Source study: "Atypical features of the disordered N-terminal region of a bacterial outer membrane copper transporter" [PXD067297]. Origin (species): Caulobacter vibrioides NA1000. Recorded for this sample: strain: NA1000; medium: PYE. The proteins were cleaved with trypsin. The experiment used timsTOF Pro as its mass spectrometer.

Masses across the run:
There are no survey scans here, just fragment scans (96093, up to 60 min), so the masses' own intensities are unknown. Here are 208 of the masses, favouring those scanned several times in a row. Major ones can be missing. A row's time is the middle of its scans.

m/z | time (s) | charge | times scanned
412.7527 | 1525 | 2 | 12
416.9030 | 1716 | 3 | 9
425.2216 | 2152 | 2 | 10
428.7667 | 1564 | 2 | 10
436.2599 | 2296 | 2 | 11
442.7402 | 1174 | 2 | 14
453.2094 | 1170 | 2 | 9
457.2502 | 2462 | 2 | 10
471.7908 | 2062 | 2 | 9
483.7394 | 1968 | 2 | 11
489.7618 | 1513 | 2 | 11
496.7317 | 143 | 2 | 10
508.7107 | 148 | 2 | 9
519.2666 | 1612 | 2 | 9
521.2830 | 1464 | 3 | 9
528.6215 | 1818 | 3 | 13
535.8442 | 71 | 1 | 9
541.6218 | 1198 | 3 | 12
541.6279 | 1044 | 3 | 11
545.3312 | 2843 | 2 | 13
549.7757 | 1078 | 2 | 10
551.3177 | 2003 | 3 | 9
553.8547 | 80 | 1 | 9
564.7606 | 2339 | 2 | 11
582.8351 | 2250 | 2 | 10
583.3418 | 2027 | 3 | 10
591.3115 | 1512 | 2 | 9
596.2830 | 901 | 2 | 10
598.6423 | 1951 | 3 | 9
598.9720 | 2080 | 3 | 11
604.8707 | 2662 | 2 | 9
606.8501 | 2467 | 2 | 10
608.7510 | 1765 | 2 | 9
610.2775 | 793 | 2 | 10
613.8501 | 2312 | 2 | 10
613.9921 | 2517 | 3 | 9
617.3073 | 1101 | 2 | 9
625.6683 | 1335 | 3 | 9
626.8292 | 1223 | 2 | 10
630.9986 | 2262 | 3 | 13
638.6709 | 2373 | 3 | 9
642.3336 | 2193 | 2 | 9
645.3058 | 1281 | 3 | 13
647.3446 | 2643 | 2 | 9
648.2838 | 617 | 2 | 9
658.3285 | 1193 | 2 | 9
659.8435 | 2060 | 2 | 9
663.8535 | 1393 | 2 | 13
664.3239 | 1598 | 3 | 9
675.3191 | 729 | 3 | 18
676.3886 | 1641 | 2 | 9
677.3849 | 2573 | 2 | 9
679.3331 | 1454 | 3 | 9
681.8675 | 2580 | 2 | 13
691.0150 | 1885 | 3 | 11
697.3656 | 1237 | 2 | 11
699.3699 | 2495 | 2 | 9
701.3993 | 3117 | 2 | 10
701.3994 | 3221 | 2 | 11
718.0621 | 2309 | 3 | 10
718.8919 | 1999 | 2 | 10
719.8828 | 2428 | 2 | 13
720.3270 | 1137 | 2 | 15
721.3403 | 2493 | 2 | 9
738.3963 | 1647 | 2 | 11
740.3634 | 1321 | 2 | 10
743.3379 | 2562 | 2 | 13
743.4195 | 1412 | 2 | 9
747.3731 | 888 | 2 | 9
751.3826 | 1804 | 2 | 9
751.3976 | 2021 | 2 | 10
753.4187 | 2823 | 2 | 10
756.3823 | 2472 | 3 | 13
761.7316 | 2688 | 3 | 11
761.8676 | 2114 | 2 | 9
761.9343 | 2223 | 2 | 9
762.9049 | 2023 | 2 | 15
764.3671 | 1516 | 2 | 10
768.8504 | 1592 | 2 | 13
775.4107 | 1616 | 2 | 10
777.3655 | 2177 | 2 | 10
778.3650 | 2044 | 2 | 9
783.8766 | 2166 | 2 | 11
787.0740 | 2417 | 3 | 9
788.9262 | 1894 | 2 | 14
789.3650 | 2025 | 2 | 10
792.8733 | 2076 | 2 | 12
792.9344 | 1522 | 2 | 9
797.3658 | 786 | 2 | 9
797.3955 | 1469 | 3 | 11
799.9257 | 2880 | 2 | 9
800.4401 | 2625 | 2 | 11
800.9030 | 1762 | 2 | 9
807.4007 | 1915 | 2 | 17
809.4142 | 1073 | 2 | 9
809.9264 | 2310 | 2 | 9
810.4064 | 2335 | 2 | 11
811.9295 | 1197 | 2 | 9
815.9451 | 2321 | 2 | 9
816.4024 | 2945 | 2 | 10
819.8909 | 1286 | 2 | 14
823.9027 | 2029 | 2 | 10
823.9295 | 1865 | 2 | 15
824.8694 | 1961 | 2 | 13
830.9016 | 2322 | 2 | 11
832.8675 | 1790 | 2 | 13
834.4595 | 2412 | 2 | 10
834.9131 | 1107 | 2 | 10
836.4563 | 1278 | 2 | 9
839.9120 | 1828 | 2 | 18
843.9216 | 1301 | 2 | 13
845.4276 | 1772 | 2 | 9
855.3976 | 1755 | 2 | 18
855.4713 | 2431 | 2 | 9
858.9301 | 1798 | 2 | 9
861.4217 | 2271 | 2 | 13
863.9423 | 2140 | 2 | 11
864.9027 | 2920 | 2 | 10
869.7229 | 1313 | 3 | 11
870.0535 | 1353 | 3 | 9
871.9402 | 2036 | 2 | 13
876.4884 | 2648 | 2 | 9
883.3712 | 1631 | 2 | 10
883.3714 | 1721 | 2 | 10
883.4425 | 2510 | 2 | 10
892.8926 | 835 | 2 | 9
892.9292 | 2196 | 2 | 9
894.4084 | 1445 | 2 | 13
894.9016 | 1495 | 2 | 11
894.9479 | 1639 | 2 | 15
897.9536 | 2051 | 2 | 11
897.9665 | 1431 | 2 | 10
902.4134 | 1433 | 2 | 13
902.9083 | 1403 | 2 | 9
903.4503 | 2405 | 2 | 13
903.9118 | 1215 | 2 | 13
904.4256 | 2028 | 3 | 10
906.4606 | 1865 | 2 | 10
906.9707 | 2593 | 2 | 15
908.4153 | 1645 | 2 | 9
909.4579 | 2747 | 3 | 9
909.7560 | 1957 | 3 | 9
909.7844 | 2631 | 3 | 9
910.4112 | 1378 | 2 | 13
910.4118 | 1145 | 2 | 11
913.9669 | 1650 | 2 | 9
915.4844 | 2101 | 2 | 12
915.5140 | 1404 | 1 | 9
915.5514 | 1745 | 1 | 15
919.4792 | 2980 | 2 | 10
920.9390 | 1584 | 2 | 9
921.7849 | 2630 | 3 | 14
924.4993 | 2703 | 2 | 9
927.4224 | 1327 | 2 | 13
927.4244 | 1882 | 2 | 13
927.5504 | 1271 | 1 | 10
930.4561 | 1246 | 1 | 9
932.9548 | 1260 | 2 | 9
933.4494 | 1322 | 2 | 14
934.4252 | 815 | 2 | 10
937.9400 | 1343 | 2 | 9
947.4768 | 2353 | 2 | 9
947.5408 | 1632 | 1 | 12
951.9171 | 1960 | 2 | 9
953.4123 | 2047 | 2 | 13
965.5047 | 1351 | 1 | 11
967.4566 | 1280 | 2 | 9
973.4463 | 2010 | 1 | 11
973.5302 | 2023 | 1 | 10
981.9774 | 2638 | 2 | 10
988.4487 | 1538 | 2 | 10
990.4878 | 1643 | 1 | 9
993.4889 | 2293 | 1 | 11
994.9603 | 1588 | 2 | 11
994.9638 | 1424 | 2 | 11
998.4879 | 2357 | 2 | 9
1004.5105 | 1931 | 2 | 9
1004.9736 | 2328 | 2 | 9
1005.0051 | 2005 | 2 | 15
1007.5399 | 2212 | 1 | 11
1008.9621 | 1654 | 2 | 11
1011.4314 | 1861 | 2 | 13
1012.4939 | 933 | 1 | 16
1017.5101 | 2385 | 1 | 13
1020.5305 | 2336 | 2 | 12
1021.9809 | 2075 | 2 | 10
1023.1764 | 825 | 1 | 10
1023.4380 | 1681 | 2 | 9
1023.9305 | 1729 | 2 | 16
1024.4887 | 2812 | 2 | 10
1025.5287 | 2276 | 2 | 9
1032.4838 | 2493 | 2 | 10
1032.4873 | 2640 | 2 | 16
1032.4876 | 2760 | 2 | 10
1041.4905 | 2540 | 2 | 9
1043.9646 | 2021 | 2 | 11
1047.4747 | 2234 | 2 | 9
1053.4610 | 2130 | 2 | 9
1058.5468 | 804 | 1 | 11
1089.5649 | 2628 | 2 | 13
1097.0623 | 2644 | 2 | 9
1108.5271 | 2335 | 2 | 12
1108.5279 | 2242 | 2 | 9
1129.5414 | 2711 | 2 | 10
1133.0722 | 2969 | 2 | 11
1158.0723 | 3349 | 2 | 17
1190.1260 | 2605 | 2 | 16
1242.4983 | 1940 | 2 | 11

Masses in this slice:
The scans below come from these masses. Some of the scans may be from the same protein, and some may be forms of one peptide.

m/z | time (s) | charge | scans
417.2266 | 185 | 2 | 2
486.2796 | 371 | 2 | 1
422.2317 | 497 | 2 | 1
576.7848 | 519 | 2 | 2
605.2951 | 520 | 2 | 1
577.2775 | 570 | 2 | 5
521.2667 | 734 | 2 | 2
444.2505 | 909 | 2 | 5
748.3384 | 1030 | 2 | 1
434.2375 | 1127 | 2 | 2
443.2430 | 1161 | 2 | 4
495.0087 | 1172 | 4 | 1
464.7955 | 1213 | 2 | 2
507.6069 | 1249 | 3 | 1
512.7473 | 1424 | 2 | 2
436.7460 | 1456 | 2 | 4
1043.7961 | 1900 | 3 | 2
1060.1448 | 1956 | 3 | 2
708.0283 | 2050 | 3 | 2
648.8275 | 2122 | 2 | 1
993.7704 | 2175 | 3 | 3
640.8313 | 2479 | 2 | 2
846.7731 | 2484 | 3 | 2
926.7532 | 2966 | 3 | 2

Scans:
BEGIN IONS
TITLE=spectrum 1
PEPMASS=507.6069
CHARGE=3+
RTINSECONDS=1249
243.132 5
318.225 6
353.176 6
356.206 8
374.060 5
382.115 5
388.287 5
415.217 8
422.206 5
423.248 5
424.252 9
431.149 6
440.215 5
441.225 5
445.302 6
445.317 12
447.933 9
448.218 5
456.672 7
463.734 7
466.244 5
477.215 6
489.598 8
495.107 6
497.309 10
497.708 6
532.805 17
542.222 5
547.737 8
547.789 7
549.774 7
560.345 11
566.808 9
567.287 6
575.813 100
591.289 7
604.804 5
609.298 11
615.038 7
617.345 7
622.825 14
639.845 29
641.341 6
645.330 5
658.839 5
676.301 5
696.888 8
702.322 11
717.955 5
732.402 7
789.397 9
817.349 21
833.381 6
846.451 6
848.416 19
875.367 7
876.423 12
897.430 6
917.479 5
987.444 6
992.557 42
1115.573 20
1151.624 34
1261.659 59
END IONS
Best candidate: ELQSAFERN(deam)GLKK 0.98
From: Protein GrpE (grpE, B8GXP4)
Identified fragments:
575.813	y10^2+
1261.659	y11-NH3
992.557	y8
639.845	y11^2+
445.317	y4
560.345	y5
566.808	y10-H2O^2+
353.176	b3-H2O
388.287	y3
440.215	b4-H2O
243.132	b2
423.248	y7^2+

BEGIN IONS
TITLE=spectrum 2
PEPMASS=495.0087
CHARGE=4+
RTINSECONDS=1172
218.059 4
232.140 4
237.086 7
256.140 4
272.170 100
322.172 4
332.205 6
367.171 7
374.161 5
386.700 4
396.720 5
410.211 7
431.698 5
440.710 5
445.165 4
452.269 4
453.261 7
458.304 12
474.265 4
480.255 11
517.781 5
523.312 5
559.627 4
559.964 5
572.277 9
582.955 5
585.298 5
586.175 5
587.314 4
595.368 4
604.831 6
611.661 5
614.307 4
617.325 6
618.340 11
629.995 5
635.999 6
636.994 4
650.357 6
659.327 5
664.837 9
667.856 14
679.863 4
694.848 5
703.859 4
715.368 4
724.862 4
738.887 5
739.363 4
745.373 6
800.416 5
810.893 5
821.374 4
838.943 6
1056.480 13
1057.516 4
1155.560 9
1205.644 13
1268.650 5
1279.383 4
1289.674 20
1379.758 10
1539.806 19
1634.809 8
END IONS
Best candidate: AGATHLVC(cam)GRPITAANDPR 0.99
From: Orotidine 5'-phosphate decarboxylase (pyrF, B8GXJ5)
Identified fragments:
272.170	y2
1539.806	y14
667.856	b13^2+
572.277	y5
367.171	int. GATH
617.325	b12^2+
838.943	y15^2+
650.357	b7
635.999	y18^3+
694.848	b14-NH3^2+
659.327	b13-NH3^2+
559.964	y15^3+ isotope
374.161	int. C(cam)GR
738.887	b15^2+
559.627	y15^3+

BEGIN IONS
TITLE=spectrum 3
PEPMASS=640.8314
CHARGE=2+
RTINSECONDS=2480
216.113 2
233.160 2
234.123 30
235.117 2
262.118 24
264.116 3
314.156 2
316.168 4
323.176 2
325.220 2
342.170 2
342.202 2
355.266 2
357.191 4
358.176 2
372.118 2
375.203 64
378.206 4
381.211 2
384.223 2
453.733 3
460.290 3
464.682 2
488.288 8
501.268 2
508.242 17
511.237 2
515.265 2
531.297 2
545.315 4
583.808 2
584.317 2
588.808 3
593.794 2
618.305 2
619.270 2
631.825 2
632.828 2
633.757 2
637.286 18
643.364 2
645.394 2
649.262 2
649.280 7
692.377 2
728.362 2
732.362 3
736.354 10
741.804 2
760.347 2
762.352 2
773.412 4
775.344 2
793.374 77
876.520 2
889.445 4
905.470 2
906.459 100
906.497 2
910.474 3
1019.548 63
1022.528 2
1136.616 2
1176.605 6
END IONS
Best candidate: NFIIGVEMTEK 0.99
From: Protein GrpE (grpE, B8GXP4)
Identified fragments:
906.459	y8
793.374	y7
375.203	b3
1019.548	y9
234.123	a2
262.118	b2
637.286	y5
508.242	y4
736.354	y6
488.288	b4
357.191	b3-H2O
773.412	b7
453.733	y8^2+
460.290	a4
619.270	y5-H2O
501.268	y9-H2O^2+
583.808	y10^2+
631.825	p-H2O^2+
358.176	b3-NH3

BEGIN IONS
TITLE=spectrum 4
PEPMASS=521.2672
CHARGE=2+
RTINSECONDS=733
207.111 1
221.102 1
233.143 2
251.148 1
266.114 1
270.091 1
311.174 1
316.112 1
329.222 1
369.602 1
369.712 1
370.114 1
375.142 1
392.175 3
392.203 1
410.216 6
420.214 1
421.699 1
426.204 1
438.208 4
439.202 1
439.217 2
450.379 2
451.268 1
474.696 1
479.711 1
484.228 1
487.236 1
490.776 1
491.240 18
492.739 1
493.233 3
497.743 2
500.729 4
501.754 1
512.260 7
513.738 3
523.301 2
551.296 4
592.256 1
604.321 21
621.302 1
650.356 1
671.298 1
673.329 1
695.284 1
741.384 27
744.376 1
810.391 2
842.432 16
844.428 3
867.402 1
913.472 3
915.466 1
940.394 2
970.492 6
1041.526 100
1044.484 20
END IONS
Best candidate: AGATHLVC(cam)GR 0.99
From: Orotidine 5'-phosphate decarboxylase (pyrF, B8GXJ5)
Identified fragments:
1041.526	p
741.384	y6
604.321	y5
491.240	y4
842.432	y7
512.260	p-H2O^2+
970.492	y9
410.216	a5
551.296	b6
438.208	b5
392.175	y3
913.472	y8
523.301	a6
810.391	b8
650.356	b7
451.268	int. THLV
375.142	y3-NH3
867.402	b9

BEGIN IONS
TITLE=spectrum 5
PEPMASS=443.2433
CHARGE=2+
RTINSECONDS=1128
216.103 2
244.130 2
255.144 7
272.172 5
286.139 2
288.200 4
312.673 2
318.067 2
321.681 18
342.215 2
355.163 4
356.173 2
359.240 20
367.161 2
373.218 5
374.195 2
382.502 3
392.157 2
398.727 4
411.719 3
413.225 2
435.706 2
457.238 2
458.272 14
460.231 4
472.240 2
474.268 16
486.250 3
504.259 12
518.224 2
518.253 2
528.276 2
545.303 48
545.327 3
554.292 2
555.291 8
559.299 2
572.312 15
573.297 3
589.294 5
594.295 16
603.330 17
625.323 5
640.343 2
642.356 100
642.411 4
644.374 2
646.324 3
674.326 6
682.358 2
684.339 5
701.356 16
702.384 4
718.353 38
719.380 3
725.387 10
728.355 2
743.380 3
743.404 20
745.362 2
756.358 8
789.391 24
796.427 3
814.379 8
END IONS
Best candidate: AATPADALR 0.99
From: Orotidine 5'-phosphate decarboxylase (pyrF, B8GXJ5)
Identified fragments:
642.356	y6
545.303	y5
743.404	y7
359.240	y3
321.681	y6^2+
474.268	y4
725.387	y7-H2O
625.323	y6-NH3
288.200	y2
355.163	int. PADA
796.427	y8-H2O
244.130	b3
312.673	y6-H2O^2+
342.215	y3-NH3
457.238	y4-NH3
528.276	y5-NH3

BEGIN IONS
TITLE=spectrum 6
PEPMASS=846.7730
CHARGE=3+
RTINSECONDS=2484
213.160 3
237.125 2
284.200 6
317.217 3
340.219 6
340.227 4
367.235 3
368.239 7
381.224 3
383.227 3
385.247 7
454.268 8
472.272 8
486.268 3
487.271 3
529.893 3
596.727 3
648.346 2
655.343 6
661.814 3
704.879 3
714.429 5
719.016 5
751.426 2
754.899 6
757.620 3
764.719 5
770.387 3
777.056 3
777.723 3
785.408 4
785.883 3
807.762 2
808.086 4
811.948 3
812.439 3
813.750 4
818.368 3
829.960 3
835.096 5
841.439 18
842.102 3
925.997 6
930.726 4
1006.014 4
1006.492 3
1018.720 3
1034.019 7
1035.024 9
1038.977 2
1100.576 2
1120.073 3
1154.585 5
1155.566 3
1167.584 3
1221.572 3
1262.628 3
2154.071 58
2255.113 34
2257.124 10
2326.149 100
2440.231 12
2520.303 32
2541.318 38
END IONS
Best candidate: VLATSGC(cam)DLLTVHAEPQVMQAAVK 0.90
From: Orotidine 5'-phosphate decarboxylase (pyrF, B8GXJ5)
Identified fragments:
2326.149	y22
2154.071	y20
2255.113	y21
472.272	b5
454.268	b5-H2O
385.247	b4
1034.019	y19^2+
754.899	y14^2+
284.200	b3
1154.585	y11-NH3
813.750	y23^3+
213.160	b2
317.217	y3
367.235	b4-H2O
486.268	y9^2+
1100.576	y10

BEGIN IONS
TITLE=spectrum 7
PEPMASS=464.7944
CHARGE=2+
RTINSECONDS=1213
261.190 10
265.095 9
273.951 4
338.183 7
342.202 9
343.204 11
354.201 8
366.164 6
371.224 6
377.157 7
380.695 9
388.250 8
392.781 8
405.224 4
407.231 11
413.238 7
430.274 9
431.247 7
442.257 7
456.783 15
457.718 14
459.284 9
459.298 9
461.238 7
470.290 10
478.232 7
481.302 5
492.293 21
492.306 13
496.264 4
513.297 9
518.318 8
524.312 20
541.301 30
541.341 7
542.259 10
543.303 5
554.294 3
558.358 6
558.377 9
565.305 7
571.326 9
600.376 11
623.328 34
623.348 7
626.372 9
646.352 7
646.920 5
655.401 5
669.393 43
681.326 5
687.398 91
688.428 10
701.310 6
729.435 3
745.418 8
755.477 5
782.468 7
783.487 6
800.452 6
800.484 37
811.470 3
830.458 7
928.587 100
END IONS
Best candidate: KLEVAQLK 0.99
From: Protein GrpE (grpE, B8GXP4)
Identified fragments:
687.398	y6
669.393	b6
800.484	y7
524.312	b5-NH3
470.290	b4
342.202	int. LEV
459.298	y4
388.250	y3
354.201	b3-NH3
413.238	int. LEVA
541.341	b5
782.468	b7
442.257	y4-NH3
558.358	y5
371.224	b3

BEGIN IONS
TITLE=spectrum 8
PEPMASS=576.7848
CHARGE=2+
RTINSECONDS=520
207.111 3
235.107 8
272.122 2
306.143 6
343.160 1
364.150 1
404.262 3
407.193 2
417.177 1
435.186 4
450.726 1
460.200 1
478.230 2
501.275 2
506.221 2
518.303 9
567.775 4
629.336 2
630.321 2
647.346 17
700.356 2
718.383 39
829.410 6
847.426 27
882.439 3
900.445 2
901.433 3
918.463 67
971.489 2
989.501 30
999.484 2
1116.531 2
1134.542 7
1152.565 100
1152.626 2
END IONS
Best candidate: YAAEAENTKR 0.99
From: Protein GrpE (grpE, B8GXP4)
Identified fragments:
1152.565	p
918.463	y8
718.383	y6
989.501	y9
847.426	y7
647.346	y5
518.303	y4
235.107	b2
829.410	y7-H2O
306.143	b3
435.186	b4
567.775	p-H2O^2+
207.111	a2
404.262	y3
901.433	y8-NH3
407.193	a4
272.122	int. AAE
900.445	y8-H2O
506.221	b5
971.489	y9-H2O
478.230	a5
630.321	y5-NH3
501.275	y4-NH3
629.336	y5-H2O
450.726	y8-H2O^2+
343.160	int. AAEA
417.177	b4-H2O

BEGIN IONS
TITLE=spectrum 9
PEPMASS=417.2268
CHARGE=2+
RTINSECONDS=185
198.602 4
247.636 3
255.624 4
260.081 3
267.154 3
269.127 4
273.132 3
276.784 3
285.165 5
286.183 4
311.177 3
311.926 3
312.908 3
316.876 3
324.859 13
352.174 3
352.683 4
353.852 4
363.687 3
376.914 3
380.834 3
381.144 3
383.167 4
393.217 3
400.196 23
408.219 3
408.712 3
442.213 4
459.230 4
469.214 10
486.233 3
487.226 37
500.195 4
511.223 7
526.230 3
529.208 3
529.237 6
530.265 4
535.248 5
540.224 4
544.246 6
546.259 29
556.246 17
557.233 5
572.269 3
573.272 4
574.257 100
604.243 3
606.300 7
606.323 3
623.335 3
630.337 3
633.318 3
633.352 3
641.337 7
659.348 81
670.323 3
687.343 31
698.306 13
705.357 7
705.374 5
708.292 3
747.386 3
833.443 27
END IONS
Best candidate: ARGDSSLK 0.99
From: Orotidine 5'-phosphate decarboxylase (pyrF, B8GXJ5)
Identified fragments:
574.257	b6
659.348	a7
487.226	b5
687.343	b7
546.259	a6
833.443	p
400.196	b4
556.246	b6-H2O
469.214	b5-H2O
606.300	y6
285.165	b3
557.233	b6-NH3
459.230	a5
383.167	b4-NH3
408.219	p-H2O^2+
267.154	b3-H2O
408.712	p-NH3^2+
670.323	b7-NH3

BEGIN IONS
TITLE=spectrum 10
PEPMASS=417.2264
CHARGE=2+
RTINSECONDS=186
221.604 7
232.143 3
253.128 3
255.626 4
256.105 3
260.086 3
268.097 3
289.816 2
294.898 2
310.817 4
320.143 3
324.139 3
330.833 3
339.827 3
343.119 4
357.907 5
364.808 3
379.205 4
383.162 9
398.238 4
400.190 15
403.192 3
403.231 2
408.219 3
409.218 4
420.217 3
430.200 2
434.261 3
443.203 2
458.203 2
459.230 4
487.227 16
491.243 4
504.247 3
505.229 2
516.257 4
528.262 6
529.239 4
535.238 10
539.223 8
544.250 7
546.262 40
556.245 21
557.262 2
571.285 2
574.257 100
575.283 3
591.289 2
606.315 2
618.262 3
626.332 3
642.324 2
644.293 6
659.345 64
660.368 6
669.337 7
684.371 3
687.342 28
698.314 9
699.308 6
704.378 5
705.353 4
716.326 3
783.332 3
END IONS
The same precursor as scan 9 and at about the same time. Recurring here: that scan's b4, b5, b6 and b7.
Best candidate: ARGDSSLK 0.95
From: Orotidine 5'-phosphate decarboxylase (pyrF, B8GXJ5)
Identified fragments:
574.257	b6
659.345	a7
546.262	a6
687.342	b7
556.245	b6-H2O
487.227	b5
400.190	b4
669.337	b7-H2O
459.230	a5
408.219	p-H2O^2+
260.086	int. GDS
434.261	y4
606.315	y6

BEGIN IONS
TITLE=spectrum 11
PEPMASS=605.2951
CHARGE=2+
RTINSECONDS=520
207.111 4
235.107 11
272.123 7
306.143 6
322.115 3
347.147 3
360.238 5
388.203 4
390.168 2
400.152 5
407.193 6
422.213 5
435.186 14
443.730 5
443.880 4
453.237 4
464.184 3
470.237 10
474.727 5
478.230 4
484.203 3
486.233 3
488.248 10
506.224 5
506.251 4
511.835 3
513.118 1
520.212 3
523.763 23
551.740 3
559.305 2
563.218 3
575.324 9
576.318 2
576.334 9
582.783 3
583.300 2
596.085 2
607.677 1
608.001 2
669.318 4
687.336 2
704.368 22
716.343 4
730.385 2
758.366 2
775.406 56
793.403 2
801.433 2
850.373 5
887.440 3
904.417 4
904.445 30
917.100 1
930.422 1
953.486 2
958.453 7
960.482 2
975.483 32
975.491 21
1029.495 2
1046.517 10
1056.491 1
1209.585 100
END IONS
Compared with scan 8, this peptide measures about 57.02 Da heavier. The peaks in common include that scan's b2, b3, b4 and b5. Shifted by that mass: scan 8's y4 to 575.324, y5 to 704.368, y6 to 775.406, y7 to 904.445, y8 to 975.483.
Best candidate: YAAEAENTK(cam)R 0.70
From: Protein GrpE (grpE, B8GXP4), if the peptide is right
Identified fragments:
1209.585	p
775.406	y6
975.483	y8
904.445	y7
523.763	y9^2+
704.368	y5
435.186	b4
235.107	b2
1046.517	y9
488.248	y8^2+
575.324	y4
272.123	int. AAE
958.453	y8-NH3
306.143	b3
407.193	a4
360.238	y2
506.224	b5
478.230	a5
388.203	y6^2+
207.111	a2
687.336	y5-NH3
1029.495	y9-NH3

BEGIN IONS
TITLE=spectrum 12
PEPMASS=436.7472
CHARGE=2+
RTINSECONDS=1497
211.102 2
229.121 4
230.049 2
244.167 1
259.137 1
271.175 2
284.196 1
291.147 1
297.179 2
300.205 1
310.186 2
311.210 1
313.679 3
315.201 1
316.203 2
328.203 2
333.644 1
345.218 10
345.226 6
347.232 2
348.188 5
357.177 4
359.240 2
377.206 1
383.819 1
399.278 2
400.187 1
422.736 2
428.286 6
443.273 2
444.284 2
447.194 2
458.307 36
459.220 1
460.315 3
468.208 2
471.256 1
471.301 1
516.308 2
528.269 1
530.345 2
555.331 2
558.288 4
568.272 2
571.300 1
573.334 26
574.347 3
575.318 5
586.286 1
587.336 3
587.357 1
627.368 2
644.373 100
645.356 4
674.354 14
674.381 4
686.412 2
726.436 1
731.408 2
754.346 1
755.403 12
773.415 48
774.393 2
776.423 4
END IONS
Best candidate: VEADLGIR 0.98
From: Glutathione S-transferase (CCNA_01182, A0A0H3C5T7)
Identified fragments:
644.373	y6
773.415	y7
458.307	y4
573.334	y5
755.403	y7-H2O
345.226	y3
357.177	int. ADLG
229.121	b2
313.679	y6-H2O^2+
555.331	y5-H2O
328.203	y3-NH3
271.175	y2-NH3
284.196	int. LGI
528.269	b5
Probable co-eluting peptide: TVMDLPAK, 2+, precursor 437.74. Ions: y3 315.201, y4 428.286, b4 447.194, y6 674.354

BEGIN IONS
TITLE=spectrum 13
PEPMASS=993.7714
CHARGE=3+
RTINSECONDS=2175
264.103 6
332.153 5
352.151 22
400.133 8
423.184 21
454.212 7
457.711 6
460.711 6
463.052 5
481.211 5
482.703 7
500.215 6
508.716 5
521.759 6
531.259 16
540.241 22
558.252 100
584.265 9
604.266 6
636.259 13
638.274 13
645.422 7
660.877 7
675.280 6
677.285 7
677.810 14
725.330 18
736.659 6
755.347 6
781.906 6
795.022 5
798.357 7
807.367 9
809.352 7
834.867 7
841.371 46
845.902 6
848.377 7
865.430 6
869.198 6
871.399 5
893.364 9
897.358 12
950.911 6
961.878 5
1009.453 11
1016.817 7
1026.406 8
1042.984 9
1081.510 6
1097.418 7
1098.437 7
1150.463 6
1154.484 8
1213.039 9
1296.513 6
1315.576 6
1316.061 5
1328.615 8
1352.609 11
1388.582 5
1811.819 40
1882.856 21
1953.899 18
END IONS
Best candidate: GSTGPASPDAPAASANPYAGAAAEGDSTGGAFDA 0.90
From: Protein GrpE (grpE, B8GXP4)
Identified fragments:
558.252	b7
841.371	b10
1811.819	b21
540.241	b7-H2O
352.151	y3
423.184	y4
1882.856	b22
1953.899	b23
531.259	int. PYAGAA
638.274	y7
897.358	y10
1352.609	b16
1009.453	b12
1026.406	y11
1097.418	y12
1150.463	y13-H2O
1296.513	y15

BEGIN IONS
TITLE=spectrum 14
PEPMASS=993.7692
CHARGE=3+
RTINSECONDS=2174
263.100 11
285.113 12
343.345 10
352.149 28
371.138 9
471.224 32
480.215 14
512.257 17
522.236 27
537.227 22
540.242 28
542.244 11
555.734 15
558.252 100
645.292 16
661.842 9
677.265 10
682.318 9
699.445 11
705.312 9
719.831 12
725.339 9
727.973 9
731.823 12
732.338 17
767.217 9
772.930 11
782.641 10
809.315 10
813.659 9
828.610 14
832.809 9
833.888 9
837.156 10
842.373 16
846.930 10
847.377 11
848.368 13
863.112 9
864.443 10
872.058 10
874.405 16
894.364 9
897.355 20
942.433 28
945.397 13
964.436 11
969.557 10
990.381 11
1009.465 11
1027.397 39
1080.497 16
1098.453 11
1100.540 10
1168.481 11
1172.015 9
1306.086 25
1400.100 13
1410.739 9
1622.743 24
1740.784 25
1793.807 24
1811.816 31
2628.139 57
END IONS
The same precursor as scan 13 and at about the same time. Recurring here: scan 13's b7, b12, b21, y3 and y10.
Best candidate: GSTGPASPDAPAASANPYAGAAAEGDSTGGAFDA 0.90
From: Protein GrpE (grpE, B8GXP4)
Identified fragments:
558.252	b7
2628.139	b31
471.224	b6
1811.816	b21
352.149	y3
540.242	b7-H2O
1740.784	b20
1793.807	b21-H2O
537.227	y6
897.355	y10
1080.497	b13
480.215	y5
1168.481	y13
1009.465	b12

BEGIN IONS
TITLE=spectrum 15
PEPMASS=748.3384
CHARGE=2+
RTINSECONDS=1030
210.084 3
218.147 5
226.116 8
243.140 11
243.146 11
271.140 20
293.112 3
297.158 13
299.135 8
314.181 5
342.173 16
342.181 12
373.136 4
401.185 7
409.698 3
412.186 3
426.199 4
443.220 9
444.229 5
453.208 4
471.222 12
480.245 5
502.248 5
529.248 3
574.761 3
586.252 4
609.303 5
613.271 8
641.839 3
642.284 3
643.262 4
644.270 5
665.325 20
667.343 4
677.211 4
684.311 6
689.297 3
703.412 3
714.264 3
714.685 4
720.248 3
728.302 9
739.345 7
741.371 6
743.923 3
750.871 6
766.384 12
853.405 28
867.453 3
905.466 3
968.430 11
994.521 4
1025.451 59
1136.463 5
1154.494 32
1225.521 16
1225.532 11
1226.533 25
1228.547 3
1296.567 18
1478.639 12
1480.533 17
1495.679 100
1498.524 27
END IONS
Best candidate: AGAAAEGDSTGGAFDAK 0.99
From: Protein GrpE (grpE, B8GXP4)
Identified fragments:
1025.451	y11
1154.494	y12
853.405	y9
271.140	b4
665.325	y7
1296.567	y14
342.181	b5
471.222	b6
968.430	y10
1225.532	y13
243.146	a4
613.271	y13^2+
684.311	y15^2+
218.147	y2
314.181	a5
480.245	y4
453.208	b6-H2O
643.262	b8
373.136	int. AEGD

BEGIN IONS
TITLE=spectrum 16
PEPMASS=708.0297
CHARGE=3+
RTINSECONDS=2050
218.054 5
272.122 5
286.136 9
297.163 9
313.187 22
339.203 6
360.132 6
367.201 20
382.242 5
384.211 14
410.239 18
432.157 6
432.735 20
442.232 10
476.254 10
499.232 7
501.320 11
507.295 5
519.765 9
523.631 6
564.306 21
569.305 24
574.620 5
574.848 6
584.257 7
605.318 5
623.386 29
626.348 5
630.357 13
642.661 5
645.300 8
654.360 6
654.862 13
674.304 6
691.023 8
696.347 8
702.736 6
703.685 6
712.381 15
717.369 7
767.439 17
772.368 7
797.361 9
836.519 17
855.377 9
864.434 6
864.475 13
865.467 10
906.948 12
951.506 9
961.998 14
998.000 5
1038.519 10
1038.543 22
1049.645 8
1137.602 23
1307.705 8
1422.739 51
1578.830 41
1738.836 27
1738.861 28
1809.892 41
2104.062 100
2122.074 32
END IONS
Best candidate: QALAC(cam)GVDGIVSSPHEAALAR 0.65; or QAIAC(cam)GVDGIVSSPHEAALAR 0.30
Leucine and isoleucine cannot be told apart here.
From: Orotidine 5'-phosphate decarboxylase (pyrF, B8GXJ5)
Identified fragments (first sequence):
1422.739	y14
1578.830	y16
1809.892	y18
2122.074	p
1738.861	y17
569.305	y11^2+
1137.602	y11
313.187	b3
1038.543	y10
367.201	b4-NH3
432.735	y8^2+
961.998	y19^2+
384.211	y7^2+
630.357	y6
864.475	y8
501.320	y5
476.254	y9^2+
519.765	y10^2+
951.506	y9
797.361	b8-H2O
855.377	b9-NH3
1307.705	y13
584.257	b6-NH3
654.360	y13^2+
432.157	int. C(cam)GVD
272.122	int. GVD

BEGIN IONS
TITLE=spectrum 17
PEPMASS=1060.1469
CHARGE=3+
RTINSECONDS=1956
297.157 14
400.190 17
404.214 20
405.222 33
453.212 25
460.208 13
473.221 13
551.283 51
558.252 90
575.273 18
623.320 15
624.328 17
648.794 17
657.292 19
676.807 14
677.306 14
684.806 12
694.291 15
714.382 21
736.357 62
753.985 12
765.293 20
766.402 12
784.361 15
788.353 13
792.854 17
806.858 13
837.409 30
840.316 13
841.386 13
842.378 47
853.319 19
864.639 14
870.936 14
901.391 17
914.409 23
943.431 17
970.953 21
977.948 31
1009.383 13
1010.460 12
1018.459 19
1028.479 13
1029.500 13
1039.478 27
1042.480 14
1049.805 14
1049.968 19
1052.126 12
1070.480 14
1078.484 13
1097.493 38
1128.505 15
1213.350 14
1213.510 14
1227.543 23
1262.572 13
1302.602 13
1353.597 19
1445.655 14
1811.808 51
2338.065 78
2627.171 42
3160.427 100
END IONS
Relative to scan 13, this peptide measures about 199.13 Da heavier. The peaks in common include that scan's b7 and b21. Shifted by that mass: that scan's y3 to 551.283 (y5 here), y7 to 837.409 (y9 here).
Best candidate: GSTGPASPDAPAASANPYAGAAAEGDSTGGAFDAKA 0.90
From: Protein GrpE (grpE, B8GXP4)
Identified fragments:
558.252	b7
2338.065	y26
736.357	y8
1811.808	b21
551.283	y5
837.409	y9
1039.478	y11
453.212	b6-H2O
970.953	y21^2+
404.214	y4
1049.968	y23^2+
400.190	b5
648.794	y14^2+
1078.484	y12-H2O
1262.572	y28^2+
1302.602	y29-NH3^2+

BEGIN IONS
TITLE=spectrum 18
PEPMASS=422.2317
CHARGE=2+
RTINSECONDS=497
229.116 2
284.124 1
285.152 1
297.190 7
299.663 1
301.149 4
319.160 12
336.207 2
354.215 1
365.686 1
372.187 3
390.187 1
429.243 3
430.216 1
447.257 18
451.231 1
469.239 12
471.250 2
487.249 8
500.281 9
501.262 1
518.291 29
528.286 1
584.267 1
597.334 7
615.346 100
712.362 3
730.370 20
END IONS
Best candidate: IDPAKGDK 0.99
From: Protein GrpE (grpE, B8GXP4)
Identified fragments:
615.346	y6
518.291	y5
730.370	y7
447.257	y4
319.160	y3
469.239	int. PAKGD
500.281	y5-H2O
597.334	y6-H2O
297.190	int. PAK
301.149	y3-H2O
712.362	y7-H2O
372.187	int. AKGD
429.243	y4-H2O
229.116	b2
365.686	y7^2+
354.215	int. PAKG
299.663	y6-NH3^2+
284.124	int. DPA
501.262	y5-NH3

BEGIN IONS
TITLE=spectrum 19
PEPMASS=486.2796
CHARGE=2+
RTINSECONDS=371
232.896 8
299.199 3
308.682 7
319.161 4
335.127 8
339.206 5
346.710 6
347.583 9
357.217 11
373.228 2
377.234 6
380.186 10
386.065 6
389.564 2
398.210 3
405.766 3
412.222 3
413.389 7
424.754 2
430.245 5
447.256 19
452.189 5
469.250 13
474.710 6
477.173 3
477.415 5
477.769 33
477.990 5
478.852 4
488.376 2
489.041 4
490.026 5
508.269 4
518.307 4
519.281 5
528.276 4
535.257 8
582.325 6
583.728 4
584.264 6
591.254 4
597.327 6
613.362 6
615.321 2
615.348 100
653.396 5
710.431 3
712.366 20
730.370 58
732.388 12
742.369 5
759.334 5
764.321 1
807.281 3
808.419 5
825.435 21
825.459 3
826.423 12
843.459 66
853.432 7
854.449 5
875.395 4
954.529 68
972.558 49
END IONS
Relative to scan 18, this peptide measures about 128.10 Da heavier. Shared peaks include scan 18's y3, y4, y6 and y7. Moved by the same mass: that scan's b2 to 357.217 (b3 here).
Best candidate: KIDPAKGDK 0.99
From: Protein GrpE (grpE, B8GXP4)
Identified fragments:
615.348	y6
843.459	y8
730.370	y7
477.769	p-NH3^2+
825.435	b8
712.366	y7-H2O
447.256	y4
826.423	y8-NH3
357.217	b3
346.710	b7-H2O^2+
597.327	y6-H2O
808.419	b8-NH3
653.396	b6
339.206	b3-H2O
508.269	b5-NH3
319.161	y3
412.222	int. DPAK
710.431	b7

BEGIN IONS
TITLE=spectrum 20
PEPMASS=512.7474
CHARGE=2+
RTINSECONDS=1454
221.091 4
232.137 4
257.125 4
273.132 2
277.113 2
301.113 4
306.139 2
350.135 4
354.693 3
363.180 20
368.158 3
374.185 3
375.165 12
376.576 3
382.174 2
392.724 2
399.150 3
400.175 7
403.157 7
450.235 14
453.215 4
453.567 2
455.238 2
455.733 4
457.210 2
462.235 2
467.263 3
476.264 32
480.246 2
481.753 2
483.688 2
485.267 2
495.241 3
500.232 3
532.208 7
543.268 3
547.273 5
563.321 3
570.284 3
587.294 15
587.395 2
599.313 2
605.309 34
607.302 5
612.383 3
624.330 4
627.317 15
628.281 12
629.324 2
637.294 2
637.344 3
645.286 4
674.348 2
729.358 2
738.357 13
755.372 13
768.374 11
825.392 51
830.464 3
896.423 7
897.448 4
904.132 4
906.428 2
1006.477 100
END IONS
Best candidate: QAGYELMGR 0.99
From: Protein GrpE (grpE, B8GXP4)
Identified fragments:
825.392	y7
605.309	y5
476.264	y4
363.180	y3
587.294	y5-H2O
768.374	y6
896.423	y8
403.157	b4-NH3
532.208	b5-NH3
257.125	b3
350.135	int. GYE
232.137	y2
645.286	b6-NH3

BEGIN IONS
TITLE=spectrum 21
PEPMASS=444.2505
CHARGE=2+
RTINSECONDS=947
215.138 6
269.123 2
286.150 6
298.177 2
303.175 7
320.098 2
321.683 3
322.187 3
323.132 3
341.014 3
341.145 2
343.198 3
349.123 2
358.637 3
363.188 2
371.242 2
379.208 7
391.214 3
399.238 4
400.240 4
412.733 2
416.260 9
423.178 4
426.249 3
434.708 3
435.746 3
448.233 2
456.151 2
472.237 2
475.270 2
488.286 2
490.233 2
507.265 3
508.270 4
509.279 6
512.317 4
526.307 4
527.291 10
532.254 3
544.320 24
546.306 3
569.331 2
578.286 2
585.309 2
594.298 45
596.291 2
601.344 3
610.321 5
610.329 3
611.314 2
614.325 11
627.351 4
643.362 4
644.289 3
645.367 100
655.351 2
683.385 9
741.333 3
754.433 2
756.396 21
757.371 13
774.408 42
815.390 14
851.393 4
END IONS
Best candidate: LETQLQR 0.99
From: Glutathione S-transferase (CCNA_01182, A0A0H3C5T7)
Identified fragments:
645.367	y5
774.408	y6
544.320	y4
756.396	y6-H2O
757.371	y6-NH3
527.291	y4-NH3
416.260	y3
303.175	y2
286.150	y2-NH3
215.138	a2
627.351	y5-H2O
526.307	y4-H2O
399.238	y3-NH3
343.198	int. TQL
472.237	b4

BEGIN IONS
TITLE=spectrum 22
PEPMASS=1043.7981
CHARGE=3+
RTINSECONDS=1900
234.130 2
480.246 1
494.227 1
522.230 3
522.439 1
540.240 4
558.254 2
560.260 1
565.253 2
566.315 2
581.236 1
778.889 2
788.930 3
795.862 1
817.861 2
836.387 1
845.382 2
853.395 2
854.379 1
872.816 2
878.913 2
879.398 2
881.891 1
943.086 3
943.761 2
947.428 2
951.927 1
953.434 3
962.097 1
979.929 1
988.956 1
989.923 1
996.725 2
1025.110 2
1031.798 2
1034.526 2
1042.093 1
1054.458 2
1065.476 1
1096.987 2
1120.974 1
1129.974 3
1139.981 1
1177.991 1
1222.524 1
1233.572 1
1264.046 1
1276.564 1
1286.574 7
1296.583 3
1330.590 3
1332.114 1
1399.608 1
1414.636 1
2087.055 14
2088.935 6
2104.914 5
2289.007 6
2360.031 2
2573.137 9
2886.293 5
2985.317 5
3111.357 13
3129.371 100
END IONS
Best candidate: unidentified

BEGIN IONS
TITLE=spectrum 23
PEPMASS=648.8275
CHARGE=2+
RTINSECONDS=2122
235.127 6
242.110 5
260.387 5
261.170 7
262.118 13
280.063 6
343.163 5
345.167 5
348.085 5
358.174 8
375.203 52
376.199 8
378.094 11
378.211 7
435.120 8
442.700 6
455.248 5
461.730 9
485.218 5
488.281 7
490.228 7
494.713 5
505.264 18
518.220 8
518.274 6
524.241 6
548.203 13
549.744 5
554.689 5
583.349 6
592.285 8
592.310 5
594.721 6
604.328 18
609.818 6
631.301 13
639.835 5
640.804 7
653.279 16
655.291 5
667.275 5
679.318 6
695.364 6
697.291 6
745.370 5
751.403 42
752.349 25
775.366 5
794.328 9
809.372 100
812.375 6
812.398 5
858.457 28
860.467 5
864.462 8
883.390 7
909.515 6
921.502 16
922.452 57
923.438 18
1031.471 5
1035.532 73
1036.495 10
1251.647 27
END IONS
Compared with scan 3, this peptide measures about 15.99 Da heavier. The peaks in common include scan 3's b2, b3 and b4. Moved by the same mass: that scan's y4 to 524.241, y5 to 653.279, y6 to 752.349, y7 to 809.372, y8 to 922.452.
Best candidate: NFIIGVEM(ox)TEK 0.99
From: Protein GrpE (grpE, B8GXP4)
Identified fragments:
809.372	y7
1035.532	y9
922.452	y8
375.203	b3
858.457	y8-CH4SO
752.349	y6
653.279	y5
262.118	b2
461.730	y8^2+
358.174	b3-NH3
488.281	b4
524.241	y4
518.274	y9^2+
639.835	p-H2O^2+
745.370	y7-CH4SO
Probable co-eluting peptide: DM(ox)DGLFVDSVGK, 2+, precursor 649.80. Ions: b3 378.094, b4 435.120, y5 505.264, b5 548.203, y6 604.328, y9 921.502

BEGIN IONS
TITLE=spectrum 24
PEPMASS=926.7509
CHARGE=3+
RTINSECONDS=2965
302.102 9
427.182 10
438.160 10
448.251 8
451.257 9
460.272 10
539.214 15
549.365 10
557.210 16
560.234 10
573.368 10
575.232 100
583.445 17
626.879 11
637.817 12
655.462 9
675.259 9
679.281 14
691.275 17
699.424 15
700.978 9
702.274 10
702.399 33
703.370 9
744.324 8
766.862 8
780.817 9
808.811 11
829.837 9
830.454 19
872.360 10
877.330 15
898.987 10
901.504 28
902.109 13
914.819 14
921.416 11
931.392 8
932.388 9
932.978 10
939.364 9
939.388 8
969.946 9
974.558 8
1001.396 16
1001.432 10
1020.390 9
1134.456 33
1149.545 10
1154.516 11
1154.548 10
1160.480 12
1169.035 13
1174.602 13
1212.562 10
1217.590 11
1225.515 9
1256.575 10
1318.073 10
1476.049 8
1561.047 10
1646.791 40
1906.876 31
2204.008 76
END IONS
Best candidate: TDEQTPAEEMPFEADDAAQEIEALK 0.90
From: Protein GrpE (grpE, B8GXP4)
Identified fragments:
575.232	b5
2204.008	y20
1646.791	y15
702.399	y6
1906.876	y17
901.504	y8
830.454	y7
1001.396	b9
557.210	b5-H2O
427.182	int. PAEE
560.234	int. PFEAD
872.360	b8
460.272	y4
573.368	y5
675.259	int. PFEADD
451.257	y8^2+
766.862	y14-NH3^2+

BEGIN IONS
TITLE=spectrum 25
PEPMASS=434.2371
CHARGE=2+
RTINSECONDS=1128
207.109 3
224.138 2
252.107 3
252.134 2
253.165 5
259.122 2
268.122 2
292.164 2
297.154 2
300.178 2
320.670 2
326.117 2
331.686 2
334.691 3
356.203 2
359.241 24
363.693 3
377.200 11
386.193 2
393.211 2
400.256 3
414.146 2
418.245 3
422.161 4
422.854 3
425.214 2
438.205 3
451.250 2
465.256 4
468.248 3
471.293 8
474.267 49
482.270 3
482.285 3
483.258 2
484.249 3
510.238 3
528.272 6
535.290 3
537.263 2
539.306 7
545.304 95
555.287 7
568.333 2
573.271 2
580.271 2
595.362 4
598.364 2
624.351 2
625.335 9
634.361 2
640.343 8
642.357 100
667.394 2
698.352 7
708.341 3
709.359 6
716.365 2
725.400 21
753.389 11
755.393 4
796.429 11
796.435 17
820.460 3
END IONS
Against scan 5, the neutral mass is about 18.01 Da lighter. The peaks in common include that scan's y3, y4, y5 and y6. Shifted by that mass: that scan's y7 to 725.400.
Best candidate: AAT(-h2o)PADALR 0.90
From: Orotidine 5'-phosphate decarboxylase (pyrF, B8GXJ5)
Identified fragments:
642.357	y6
545.304	y5
474.267	y4
359.241	y3
725.400	y7
796.429	y8
625.335	y6-NH3
528.272	y5-NH3
468.248	int. PADAL
624.351	y6-H2O
580.271	b7
252.134	int. AT(-h2o)P

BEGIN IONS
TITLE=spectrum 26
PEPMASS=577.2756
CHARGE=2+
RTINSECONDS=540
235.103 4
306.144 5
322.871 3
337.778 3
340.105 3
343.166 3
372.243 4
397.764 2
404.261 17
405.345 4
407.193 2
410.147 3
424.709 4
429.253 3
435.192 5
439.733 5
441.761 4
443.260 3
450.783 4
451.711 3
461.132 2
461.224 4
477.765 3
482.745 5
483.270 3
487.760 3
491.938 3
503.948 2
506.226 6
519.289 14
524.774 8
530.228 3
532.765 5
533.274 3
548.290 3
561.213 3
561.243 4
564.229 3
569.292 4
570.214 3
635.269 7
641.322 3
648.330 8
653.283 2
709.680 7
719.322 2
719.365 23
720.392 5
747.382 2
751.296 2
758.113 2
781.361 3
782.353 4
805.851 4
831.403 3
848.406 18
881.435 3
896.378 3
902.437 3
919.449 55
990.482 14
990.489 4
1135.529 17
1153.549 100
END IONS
Relative to scan 8, this peptide measures about 0.98 Da heavier. Shared peaks include that scan's b3, b4, b5 and y3. Shifted by that mass: that scan's y4 to 519.289, y5 to 648.330, y6 to 719.365, y7 to 848.406, y8 to 919.449.
Best candidate: YAAEAEN(deam)TKR 0.99
From: Protein GrpE (grpE, B8GXP4)
Identified fragments:
1153.549	p
919.449	y8
719.365	y6
848.406	y7
404.261	y3
519.289	y4
990.482	y9
648.330	y5
635.269	b6
506.226	b5
435.192	b4
306.144	b3
424.709	y7^2+
451.711	y8-NH3^2+
407.193	a4

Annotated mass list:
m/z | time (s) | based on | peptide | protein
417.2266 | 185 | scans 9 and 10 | ARGDSSLK | pyrF
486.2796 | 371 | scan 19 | KIDPAKGDK | grpE
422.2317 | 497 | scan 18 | IDPAKGDK | grpE
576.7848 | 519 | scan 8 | YAAEAENTKR | grpE
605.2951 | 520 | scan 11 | YAAEAENTK(cam)R (uncertain) | grpE, if the peptide is right
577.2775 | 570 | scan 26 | YAAEAEN(deam)TKR | grpE
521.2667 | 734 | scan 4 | AGATHLVC(cam)GR | pyrF
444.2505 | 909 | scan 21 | LETQLQR | Glutathione S-transferase (A0A0H3C5T7)
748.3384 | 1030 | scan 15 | AGAAAEGDSTGGAFDAK | grpE
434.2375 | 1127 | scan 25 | AAT(-h2o)PADALR | pyrF
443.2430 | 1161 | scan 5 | AATPADALR | pyrF
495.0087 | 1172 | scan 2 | AGATHLVC(cam)GRPITAANDPR | pyrF
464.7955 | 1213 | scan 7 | KLEVAQLK | grpE
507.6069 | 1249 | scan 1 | ELQSAFERN(deam)GLKK | grpE
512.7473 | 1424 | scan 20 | QAGYELMGR | grpE
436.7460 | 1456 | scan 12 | VEADLGIR | Glutathione S-transferase (A0A0H3C5T7)
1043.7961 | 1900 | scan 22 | no label | -
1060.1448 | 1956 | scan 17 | GSTGPASPDAPAASANPYAGAAAEGDSTGGAFDAKA | grpE
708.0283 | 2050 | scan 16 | QALAC(cam)GVDGIVSSPHEAALAR (I or L uncertain) | pyrF
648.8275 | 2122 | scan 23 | NFIIGVEM(ox)TEK | grpE
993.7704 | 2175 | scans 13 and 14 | GSTGPASPDAPAASANPYAGAAAEGDSTGGAFDA | grpE
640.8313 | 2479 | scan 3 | NFIIGVEMTEK | grpE
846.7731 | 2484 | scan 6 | VLATSGC(cam)DLLTVHAEPQVMQAAVK | pyrF
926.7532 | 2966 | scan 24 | TDEQTPAEEMPFEADDAAQEIEALK | grpE

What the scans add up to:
- Scans 1, 3, 7, 8, 13, 14, 15, 17, 18, 19, 20, 23, 24 and 26: 11 peptides of Protein GrpE (grpE, B8GXP4). These scans cover residues 2-33, 39-48, 94-125, 152-160 and 173-208 of its 208 residues. Scan 11 may belong here too.
- Scans 2, 4, 5, 6, 9, 10, 16 and 25: 6 peptides of Orotidine 5'-phosphate decarboxylase (pyrF, B8GXJ5). These scans cover residues 77-108, 142-162 and 193-220 of its 233 residues.
- Scans 12 and 21: 2 peptides of Glutathione S-transferase (CCNA_01182, A0A0H3C5T7). These scans cover residues 141-147 and 190-197 of its 197 residues.